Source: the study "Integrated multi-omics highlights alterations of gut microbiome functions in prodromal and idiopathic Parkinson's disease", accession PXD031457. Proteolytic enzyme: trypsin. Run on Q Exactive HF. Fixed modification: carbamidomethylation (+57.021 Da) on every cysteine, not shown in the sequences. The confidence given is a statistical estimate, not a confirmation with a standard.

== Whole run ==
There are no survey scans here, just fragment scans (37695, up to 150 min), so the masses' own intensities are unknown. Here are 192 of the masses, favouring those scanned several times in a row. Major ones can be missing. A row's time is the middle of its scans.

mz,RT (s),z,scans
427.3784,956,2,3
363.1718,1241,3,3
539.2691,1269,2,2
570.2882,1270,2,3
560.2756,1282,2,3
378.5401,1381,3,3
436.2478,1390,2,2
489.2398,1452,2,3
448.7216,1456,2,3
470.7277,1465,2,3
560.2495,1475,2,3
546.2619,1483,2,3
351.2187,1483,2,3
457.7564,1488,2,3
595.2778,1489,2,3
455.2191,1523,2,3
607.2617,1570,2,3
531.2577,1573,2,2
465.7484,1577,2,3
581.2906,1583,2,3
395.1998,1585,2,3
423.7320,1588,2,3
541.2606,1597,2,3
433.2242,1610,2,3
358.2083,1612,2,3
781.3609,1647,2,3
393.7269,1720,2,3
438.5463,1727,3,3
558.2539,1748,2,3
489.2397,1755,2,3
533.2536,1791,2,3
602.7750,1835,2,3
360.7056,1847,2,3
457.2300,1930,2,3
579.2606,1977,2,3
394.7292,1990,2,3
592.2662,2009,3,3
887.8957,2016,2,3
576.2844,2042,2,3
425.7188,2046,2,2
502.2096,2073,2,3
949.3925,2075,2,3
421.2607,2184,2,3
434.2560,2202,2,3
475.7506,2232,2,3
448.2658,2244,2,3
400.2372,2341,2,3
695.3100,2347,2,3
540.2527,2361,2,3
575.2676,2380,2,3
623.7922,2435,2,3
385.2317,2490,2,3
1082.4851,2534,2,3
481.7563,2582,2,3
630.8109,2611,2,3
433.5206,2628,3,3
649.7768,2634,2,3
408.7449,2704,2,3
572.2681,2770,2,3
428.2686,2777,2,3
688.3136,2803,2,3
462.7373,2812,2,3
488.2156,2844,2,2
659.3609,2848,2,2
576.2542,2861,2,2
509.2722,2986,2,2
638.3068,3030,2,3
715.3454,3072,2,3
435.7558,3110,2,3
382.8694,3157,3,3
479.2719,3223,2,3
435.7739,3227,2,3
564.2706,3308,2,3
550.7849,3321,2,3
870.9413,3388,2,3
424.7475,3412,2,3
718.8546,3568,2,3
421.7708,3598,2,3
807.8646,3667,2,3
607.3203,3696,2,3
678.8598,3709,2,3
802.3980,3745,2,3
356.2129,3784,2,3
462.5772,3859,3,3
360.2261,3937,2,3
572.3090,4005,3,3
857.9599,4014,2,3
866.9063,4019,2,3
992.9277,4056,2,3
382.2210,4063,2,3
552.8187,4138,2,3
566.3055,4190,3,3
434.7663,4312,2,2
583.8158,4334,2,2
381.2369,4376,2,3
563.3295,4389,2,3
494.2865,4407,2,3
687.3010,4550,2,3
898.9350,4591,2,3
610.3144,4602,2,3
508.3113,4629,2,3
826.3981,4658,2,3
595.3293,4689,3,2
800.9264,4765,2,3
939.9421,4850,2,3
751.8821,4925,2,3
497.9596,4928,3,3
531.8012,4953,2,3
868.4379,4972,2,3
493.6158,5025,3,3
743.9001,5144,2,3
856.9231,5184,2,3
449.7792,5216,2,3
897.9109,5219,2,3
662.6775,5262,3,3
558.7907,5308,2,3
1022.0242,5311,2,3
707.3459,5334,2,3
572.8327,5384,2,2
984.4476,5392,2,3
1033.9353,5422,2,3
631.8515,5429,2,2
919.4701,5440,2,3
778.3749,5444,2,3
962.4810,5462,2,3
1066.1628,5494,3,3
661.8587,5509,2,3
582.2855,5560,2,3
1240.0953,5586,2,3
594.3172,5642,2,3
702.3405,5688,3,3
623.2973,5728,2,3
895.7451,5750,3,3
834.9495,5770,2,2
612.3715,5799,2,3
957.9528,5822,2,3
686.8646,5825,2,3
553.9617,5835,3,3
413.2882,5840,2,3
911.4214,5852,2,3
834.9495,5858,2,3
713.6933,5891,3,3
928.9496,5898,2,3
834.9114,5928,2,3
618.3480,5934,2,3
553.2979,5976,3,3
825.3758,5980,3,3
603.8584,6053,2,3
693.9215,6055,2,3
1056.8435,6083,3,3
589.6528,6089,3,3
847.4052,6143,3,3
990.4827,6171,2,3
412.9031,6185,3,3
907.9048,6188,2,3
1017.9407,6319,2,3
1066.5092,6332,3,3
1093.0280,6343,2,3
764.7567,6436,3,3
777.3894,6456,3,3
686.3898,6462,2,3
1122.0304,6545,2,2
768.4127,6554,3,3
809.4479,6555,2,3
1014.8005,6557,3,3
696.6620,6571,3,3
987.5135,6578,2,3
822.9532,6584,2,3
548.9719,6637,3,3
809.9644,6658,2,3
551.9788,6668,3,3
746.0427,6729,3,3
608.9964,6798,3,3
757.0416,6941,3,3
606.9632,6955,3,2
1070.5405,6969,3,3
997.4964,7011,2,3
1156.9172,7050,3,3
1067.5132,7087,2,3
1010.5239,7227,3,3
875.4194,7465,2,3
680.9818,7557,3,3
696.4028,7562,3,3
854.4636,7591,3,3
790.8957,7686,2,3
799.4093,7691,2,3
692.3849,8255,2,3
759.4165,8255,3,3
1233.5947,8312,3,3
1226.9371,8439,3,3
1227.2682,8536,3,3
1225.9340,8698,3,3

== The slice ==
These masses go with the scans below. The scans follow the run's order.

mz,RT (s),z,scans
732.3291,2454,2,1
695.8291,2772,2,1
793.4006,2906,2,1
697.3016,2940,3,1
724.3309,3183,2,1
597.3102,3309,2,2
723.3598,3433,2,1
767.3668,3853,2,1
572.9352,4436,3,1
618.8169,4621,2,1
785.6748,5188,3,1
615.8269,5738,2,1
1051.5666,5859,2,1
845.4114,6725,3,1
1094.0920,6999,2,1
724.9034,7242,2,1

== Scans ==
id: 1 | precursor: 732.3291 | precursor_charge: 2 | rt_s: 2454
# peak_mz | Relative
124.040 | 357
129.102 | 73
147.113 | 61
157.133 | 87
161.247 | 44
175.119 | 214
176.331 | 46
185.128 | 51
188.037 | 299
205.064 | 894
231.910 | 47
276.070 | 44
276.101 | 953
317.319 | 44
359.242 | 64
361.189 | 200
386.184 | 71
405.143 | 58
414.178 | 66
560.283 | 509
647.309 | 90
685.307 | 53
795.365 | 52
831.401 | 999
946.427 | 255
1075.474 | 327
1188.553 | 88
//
Assignment: GM[Oxidation]AIEDPSSPCGVK, confident, 99%
Fragment assignments: y(1)-H2O at 129.10; y(1) at 147.11; AI-CO internal at 157.13; AI internal at 185.13; b(2) at 205.06; b(3) at 276.10; PCGV internal at 414.18; y(5) at 560.28; y(8) at 831.40; y(9) at 946.43; y(10) at 1075.47; y(11) at 1188.55

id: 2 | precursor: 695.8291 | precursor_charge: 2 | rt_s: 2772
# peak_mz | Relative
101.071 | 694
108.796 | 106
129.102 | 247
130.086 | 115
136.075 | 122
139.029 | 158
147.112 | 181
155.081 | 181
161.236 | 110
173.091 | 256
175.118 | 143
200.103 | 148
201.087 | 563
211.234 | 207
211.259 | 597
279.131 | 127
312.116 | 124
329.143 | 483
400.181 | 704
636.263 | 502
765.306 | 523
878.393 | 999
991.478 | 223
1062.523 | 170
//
Assignment: AEQAIIEACEEK, confident, 99%
Fragment assignments: imm. Q at 101.07; y(1)-H2O at 129.10; y(1)-NH3 at 130.09; y(1) at 147.11; a(2) at 173.09; QA internal at 200.10; b(2) at 201.09; b(3)-NH3 at 312.12; b(3) at 329.14; b(4) at 400.18; y(5) at 636.26; y(6) at 765.31; y(7) at 878.39; y(8) at 991.48; y(9) at 1062.52

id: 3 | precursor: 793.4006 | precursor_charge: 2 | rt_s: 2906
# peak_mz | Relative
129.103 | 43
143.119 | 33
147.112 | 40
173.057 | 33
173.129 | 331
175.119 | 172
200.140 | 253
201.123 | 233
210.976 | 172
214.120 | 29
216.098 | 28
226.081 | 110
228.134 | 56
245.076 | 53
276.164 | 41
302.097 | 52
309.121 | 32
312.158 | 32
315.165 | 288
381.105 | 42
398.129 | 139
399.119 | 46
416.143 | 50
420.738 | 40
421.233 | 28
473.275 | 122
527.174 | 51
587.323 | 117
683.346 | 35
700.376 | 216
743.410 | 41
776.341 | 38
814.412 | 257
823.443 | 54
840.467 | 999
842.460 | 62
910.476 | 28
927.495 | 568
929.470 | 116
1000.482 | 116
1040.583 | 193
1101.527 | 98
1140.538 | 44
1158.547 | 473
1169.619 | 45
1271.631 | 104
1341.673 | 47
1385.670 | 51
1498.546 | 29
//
Assignment: TVNIGTADNPNNVTR, confident, 99%
Fragment assignments: a(2) at 173.13; y(1) at 175.12; b(2) at 201.12; y(2) at 276.16; b(3) at 315.17; y(6)-NH3 at 683.35; y(6) at 700.38; y(7) at 814.41; y(9) at 1000.48; y(10) at 1101.53; y(11)-H2O at 1140.54; y(11) at 1158.55; y(12) at 1271.63; y(13) at 1385.67

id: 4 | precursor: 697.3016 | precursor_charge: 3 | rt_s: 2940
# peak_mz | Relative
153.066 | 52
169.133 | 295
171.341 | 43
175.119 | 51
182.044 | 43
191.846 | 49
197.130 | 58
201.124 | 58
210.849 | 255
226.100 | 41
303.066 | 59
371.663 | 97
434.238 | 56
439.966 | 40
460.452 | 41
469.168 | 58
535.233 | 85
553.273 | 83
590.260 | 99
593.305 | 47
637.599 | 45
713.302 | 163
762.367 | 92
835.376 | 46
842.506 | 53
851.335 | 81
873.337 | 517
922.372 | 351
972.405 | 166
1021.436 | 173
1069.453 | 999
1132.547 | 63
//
Assignment: KATCECTAVPVCCGSAYR, confident, 99%
Fragment assignments: VP-CO internal at 169.13; y(1) at 175.12; VP internal at 197.13; y(9)²⁺ at 535.23; y(5) at 553.27; b(5) at 590.26; y(6) at 713.30; b(7) at 851.34; y(7) at 873.34; b(8) at 922.37; y(8) at 972.41; b(9) at 1021.44; y(9) at 1069.45

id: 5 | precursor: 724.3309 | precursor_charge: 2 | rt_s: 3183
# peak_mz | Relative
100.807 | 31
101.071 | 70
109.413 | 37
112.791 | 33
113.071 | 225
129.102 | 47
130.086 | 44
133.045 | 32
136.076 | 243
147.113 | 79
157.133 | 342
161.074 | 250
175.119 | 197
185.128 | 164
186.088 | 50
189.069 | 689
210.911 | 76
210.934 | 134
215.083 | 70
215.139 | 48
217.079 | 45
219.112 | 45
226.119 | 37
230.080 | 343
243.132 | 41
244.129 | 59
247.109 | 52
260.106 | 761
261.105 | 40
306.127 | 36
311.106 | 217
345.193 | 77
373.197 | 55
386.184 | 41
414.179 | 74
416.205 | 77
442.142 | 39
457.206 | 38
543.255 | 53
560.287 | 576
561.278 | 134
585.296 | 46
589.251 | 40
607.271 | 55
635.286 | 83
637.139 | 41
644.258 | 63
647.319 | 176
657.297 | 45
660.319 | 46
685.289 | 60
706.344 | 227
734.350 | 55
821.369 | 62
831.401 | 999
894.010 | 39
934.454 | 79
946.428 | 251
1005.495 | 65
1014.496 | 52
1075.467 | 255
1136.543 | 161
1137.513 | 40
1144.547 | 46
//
Compared with scan 1, this peptide measures about 16.00 Da lighter. The peaks in common include that scan's y(1), y(5), y(8), y(9) and y(10). Moved by the same mass: that scan's b(2) to 189.07, b(3) to 260.11.
Assignment: GMAIEDPSSPCGVK, confident, 99%
Fragment assignments: y(1)-H2O at 129.10; y(1)-NH3 at 130.09; imm. C(cam) at 133.05; y(1) at 147.11; AI-CO internal at 157.13; a(2) at 161.07; AI internal at 185.13; b(2) at 189.07; IE-CO internal at 215.14; IE internal at 243.13; b(3) at 260.11; PCGV internal at 414.18; y(8)²⁺ at 416.21; y(5)-NH3 at 543.26; y(5) at 560.29; y(6) at 647.32; y(7) at 734.35; y(8) at 831.40; y(9) at 946.43; y(10) at 1075.47

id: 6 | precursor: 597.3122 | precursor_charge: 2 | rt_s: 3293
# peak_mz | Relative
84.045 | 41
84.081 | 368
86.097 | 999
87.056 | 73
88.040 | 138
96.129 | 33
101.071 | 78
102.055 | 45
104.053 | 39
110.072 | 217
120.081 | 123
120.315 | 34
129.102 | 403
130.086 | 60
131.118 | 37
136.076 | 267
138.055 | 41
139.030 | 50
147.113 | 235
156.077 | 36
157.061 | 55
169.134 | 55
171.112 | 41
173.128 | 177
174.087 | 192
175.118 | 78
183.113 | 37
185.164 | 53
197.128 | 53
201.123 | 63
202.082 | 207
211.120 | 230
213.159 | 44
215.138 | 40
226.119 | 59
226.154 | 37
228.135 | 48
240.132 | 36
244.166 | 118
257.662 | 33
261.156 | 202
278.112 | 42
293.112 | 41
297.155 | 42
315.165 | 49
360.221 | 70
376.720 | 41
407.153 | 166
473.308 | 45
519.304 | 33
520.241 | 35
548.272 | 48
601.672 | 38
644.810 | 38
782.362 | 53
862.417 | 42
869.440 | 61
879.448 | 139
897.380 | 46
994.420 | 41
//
Assignment: NSINYELVNK, fairly confident, 85% or another sequence or form, doubtful, 15%
Fragment assignments: imm. E-H2O at 84.05; imm. K-NH3 at 84.08; imm. L/I at 86.10; a(1) at 87.06; imm. E at 102.06; y(1)-H2O at 129.10; y(1)-NH3 at 130.09; imm. Y at 136.08; y(1) at 147.11; SI-CO internal at 173.13; a(2) at 174.09; SI-H2O internal at 183.11; LV-CO internal at 185.16; SI internal at 201.12; b(2) at 202.08; LV internal at 213.16; IN internal at 228.14; y(2) at 261.16; NY internal at 278.11; YE internal at 293.11; b(3)-H2O at 297.16; b(3) at 315.17; y(3) at 360.22; NYE internal at 407.15; y(4) at 473.31; INYE internal at 520.24; y(7)-NH3 at 862.42; y(7) at 879.45

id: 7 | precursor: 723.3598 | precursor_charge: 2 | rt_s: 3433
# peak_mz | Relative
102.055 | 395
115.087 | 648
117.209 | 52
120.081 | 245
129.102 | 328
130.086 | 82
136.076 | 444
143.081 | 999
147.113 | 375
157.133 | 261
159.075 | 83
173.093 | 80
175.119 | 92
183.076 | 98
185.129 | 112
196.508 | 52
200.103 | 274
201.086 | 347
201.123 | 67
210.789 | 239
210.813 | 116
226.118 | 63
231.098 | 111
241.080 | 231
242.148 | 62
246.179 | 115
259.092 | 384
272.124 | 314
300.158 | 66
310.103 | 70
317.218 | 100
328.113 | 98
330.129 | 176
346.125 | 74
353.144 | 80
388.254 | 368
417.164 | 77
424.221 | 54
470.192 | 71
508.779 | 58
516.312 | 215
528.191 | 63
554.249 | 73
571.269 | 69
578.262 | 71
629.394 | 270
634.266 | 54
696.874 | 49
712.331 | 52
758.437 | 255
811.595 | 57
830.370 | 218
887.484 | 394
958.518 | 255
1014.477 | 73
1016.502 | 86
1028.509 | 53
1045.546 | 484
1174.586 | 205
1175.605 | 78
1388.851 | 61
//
Assignment: AAEESAEELQAAVK, confident, 99%
Fragment assignments: imm. E at 102.06; a(2) at 115.09; y(1)-H2O at 129.10; y(1)-NH3 at 130.09; b(2) at 143.08; y(1) at 147.11; SA internal at 159.08; AE-CO internal at 173.09; AE-H2O internal at 183.08; QA internal at 200.10; AE internal at 201.09; EE-CO internal at 231.10; EE-H2O internal at 241.08; LQ internal at 242.15; y(2) at 246.18; EE internal at 259.09; b(3) at 272.12; y(3) at 317.22; EES-H2O internal at 328.11; AEE internal at 330.13; EES internal at 346.13; y(4) at 388.25; b(5)-H2O at 470.19; y(5) at 516.31; y(6) at 629.39; y(7) at 758.44; y(8) at 887.48; y(9) at 958.52; y(10) at 1045.55; y(11) at 1174.59

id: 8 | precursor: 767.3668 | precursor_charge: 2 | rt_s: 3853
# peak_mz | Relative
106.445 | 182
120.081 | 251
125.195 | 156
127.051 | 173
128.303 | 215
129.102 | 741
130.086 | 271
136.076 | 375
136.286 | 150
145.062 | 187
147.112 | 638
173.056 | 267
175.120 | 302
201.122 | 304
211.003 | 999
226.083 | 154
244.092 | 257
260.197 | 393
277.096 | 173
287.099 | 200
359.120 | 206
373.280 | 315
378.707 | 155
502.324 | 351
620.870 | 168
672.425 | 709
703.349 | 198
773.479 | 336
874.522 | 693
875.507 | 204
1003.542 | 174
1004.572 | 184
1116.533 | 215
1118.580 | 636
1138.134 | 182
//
Assignment: GDNEDETTGIEIIK, confident, 99%
Fragment assignments: y(1)-H2O at 129.10; y(1)-NH3 at 130.09; a(2) at 145.06; y(1) at 147.11; b(2) at 173.06; NE-H2O internal at 226.08; NE internal at 244.09; y(2) at 260.20; b(3) at 287.10; DNE internal at 359.12; y(3) at 373.28; y(4) at 502.32; y(6) at 672.43; y(7) at 773.48; y(8) at 874.52; y(10) at 1118.58

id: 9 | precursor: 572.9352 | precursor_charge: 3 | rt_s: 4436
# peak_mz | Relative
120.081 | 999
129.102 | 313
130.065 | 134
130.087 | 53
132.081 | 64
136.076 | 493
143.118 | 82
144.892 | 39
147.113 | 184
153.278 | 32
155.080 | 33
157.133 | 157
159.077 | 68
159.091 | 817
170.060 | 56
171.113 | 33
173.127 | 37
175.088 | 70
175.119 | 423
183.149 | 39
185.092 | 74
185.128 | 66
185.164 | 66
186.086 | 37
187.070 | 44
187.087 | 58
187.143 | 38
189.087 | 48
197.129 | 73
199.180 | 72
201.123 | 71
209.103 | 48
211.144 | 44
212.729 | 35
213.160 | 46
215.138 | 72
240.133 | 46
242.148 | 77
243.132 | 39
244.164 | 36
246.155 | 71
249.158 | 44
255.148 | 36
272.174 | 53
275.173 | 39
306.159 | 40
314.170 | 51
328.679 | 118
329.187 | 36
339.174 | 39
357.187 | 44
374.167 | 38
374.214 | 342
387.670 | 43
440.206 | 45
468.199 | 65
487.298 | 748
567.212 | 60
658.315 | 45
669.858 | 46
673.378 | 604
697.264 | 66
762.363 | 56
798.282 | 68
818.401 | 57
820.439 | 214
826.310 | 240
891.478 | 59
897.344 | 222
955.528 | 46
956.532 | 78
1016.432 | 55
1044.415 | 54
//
Assignment: VCAHNDEAFWIQAR, confident, 99%
Fragment assignments: imm. F at 120.08; imm. W at 159.09; y(1) at 175.12; AH internal at 209.10; IQ internal at 242.15; y(2) at 246.16; y(5)-NH3²⁺ at 328.68; y(3)-NH3 at 357.19; y(3) at 374.21; a(4) at 440.21; b(4) at 468.20; y(4) at 487.30; y(5) at 673.38; b(6) at 697.26; y(6) at 820.44; b(7) at 826.31; y(7) at 891.48; b(8) at 897.34; b(9) at 1044.42

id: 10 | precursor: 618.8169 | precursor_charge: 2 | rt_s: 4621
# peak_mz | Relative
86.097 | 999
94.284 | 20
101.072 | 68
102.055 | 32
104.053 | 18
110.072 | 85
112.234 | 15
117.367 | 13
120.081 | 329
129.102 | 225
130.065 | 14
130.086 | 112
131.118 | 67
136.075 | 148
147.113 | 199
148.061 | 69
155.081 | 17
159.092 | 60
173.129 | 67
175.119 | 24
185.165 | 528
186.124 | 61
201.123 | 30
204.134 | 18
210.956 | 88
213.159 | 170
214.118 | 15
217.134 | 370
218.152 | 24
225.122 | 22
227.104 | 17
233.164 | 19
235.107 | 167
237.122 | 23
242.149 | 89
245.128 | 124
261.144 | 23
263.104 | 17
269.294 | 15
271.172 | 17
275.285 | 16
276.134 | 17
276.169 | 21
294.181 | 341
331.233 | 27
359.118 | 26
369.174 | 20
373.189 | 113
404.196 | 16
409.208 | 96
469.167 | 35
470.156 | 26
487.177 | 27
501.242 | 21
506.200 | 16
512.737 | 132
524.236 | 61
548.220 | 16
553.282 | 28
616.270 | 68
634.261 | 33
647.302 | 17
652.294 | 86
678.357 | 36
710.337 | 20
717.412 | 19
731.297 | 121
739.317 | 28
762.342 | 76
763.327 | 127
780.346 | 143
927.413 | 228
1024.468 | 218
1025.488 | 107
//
Assignment: VLPFQQDDFK, confident, 99%
Fragment assignments: imm. L/I at 86.10; imm. Q at 101.07; imm. F at 120.08; y(1)-H2O at 129.10; y(1)-NH3 at 130.09; y(1) at 147.11; a(2) at 185.17; b(2) at 213.16; PF-CO internal at 217.13; DF-CO internal at 235.11; PF internal at 245.13; DF internal at 263.10; FQ internal at 276.13; y(2)-H2O at 276.17; y(2) at 294.18; QDD internal at 359.12; PFQ internal at 373.19; y(3) at 409.21; QQDD internal at 487.18; PFQQ internal at 501.24; y(8)²⁺ at 512.74; y(4) at 524.24; PFQQD internal at 616.27; y(5) at 652.29; PFQQDD internal at 731.30; y(6)-H2O at 762.34; y(6)-NH3 at 763.33; y(6) at 780.35; y(7) at 927.41; y(8) at 1024.47

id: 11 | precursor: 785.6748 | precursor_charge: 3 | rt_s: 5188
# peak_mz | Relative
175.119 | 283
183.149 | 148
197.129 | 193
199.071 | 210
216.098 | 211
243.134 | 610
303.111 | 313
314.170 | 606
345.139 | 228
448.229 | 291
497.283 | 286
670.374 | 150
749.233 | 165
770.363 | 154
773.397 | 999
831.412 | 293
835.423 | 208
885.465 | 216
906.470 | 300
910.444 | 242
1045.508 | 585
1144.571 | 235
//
Assignment: TNECMYSELTTDHPIDLCR, fairly confident, 90%
Fragment assignments: y(1) at 175.12; b(2)-NH3 at 199.07; b(2) at 216.10; b(3) at 345.14; y(3) at 448.23; y(13)-NH3²⁺ at 770.36; y(6) at 773.40; y(7) at 910.44

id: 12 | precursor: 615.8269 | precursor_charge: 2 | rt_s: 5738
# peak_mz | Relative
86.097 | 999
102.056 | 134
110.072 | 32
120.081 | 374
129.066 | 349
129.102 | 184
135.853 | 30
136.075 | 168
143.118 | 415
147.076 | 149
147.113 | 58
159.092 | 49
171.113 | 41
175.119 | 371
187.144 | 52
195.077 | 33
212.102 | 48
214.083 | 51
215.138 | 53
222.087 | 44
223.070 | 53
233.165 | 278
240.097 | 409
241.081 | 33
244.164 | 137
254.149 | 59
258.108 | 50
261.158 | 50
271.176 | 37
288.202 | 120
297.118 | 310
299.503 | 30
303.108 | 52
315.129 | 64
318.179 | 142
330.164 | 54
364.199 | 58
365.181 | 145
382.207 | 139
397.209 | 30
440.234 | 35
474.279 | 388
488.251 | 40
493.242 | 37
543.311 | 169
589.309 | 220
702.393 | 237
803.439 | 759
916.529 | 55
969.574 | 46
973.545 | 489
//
Assignment: EQGITLDWIR, confident, 99%
Fragment assignments: imm. L/I at 86.10; a(1) at 102.06; GI-CO internal at 143.12; imm. W at 159.09; GI internal at 171.11; y(1) at 175.12; IT-CO internal at 187.14; IT internal at 215.14; b(2)-H2O at 240.10; b(2)-NH3 at 241.08; b(2) at 258.11; y(2)-NH3 at 271.18; y(2) at 288.20; b(3)-H2O at 297.12; b(3) at 315.13; TLD internal at 330.16; y(3) at 474.28; y(4) at 589.31; y(5) at 702.39; y(6) at 803.44; y(7) at 916.53; y(8) at 973.55

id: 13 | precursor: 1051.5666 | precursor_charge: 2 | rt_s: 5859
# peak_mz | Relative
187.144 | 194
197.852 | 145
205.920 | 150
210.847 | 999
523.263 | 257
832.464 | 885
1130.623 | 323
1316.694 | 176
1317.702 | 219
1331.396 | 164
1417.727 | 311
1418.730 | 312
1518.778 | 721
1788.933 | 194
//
Assignment: TLVGNVTTGEANLPIVANYR, fairly confident, 90%
Fragment assignments: a(2) at 187.14; y(4) at 523.26; y(7) at 832.46; y(10) at 1130.62; y(12) at 1316.69; y(12)+i at 1317.70; y(13) at 1417.73; y(13)+i at 1418.73; y(14) at 1518.78; y(17) at 1788.93

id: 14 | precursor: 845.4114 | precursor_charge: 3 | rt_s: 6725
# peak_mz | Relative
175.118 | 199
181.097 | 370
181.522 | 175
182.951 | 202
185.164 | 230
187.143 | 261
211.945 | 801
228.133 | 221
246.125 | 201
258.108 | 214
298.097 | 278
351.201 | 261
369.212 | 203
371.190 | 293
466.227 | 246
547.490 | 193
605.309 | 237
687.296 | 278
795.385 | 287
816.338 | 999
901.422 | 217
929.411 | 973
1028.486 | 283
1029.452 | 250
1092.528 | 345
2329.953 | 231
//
Assignment: HCIFEEIVPTLGNTQTDIN[Deamidated]FGK, fairly confident, 90%
Fragment assignments: b(2) at 298.10; y(3) at 351.20; PTLG internal at 369.21; y(4) at 466.23; b(5) at 687.30; y(7) at 795.39; b(6) at 816.34; a(7) at 901.42; b(7) at 929.41; b(8) at 1028.49; b(19)²⁺ at 1092.53

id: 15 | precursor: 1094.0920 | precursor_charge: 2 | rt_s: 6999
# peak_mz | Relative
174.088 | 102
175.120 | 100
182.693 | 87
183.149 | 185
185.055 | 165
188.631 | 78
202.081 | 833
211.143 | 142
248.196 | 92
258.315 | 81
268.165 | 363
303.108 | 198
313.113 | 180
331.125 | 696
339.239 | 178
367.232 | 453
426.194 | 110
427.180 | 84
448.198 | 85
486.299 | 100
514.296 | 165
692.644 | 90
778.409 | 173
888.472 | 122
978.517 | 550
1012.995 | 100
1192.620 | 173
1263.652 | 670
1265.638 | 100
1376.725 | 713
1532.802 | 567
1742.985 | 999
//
Assignment: NSELPIGVIAVDSIYTPIER at M+1, confident, 99%
Fragment assignments: a(2) at 174.09; y(1) at 175.12; LP-CO internal at 183.15; b(2)-NH3 at 185.06; b(2) at 202.08; LP internal at 211.14; PIG internal at 268.17; b(3)-H2O at 313.11; b(3) at 331.13; PIGV internal at 367.23; b(4)-H2O at 426.19; b(4)-NH3 at 427.18; y(4) at 514.30; y(6) at 778.41; y(8) at 978.52; y(10) at 1192.62; y(11) at 1263.65; y(12) at 1376.73; y(14) at 1532.80; y(16) at 1742.99

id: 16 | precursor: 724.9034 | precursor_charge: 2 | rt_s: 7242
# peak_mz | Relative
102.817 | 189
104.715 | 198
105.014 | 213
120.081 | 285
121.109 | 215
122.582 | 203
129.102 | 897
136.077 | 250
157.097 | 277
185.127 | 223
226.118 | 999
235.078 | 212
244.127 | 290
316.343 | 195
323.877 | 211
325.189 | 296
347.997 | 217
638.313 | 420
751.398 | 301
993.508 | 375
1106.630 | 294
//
Assignment: GVSVLELINTFEK, confident, 99%
Fragment assignments: imm. F at 120.08; a(2) at 129.10; b(2) at 157.10; b(3)-H2O at 226.12; b(3) at 244.13; b(4)-H2O at 325.19; y(5) at 638.31; y(6) at 751.40; y(8) at 993.51; y(9) at 1106.63

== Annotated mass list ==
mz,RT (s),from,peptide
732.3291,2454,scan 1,GM[Oxidation]AIEDPSSPCGVK
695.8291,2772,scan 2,AEQAIIEACEEK
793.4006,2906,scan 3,TVNIGTADNPNNVTR
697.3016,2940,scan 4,KATCECTAVPVCCGSAYR
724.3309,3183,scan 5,GMAIEDPSSPCGVK
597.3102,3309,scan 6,NSINYELVNK
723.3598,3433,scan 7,AAEESAEELQAAVK
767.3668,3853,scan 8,GDNEDETTGIEIIK
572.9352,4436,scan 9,VCAHNDEAFWIQAR
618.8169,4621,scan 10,VLPFQQDDFK
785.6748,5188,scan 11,TNECMYSELTTDHPIDLCR
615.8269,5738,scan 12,EQGITLDWIR
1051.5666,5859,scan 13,TLVGNVTTGEANLPIVANYR
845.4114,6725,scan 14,HCIFEEIVPTLGNTQTDIN[Deamidated]FGK
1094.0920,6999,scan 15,NSELPIGVIAVDSIYTPIER at M+1
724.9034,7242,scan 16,GVSVLELINTFEK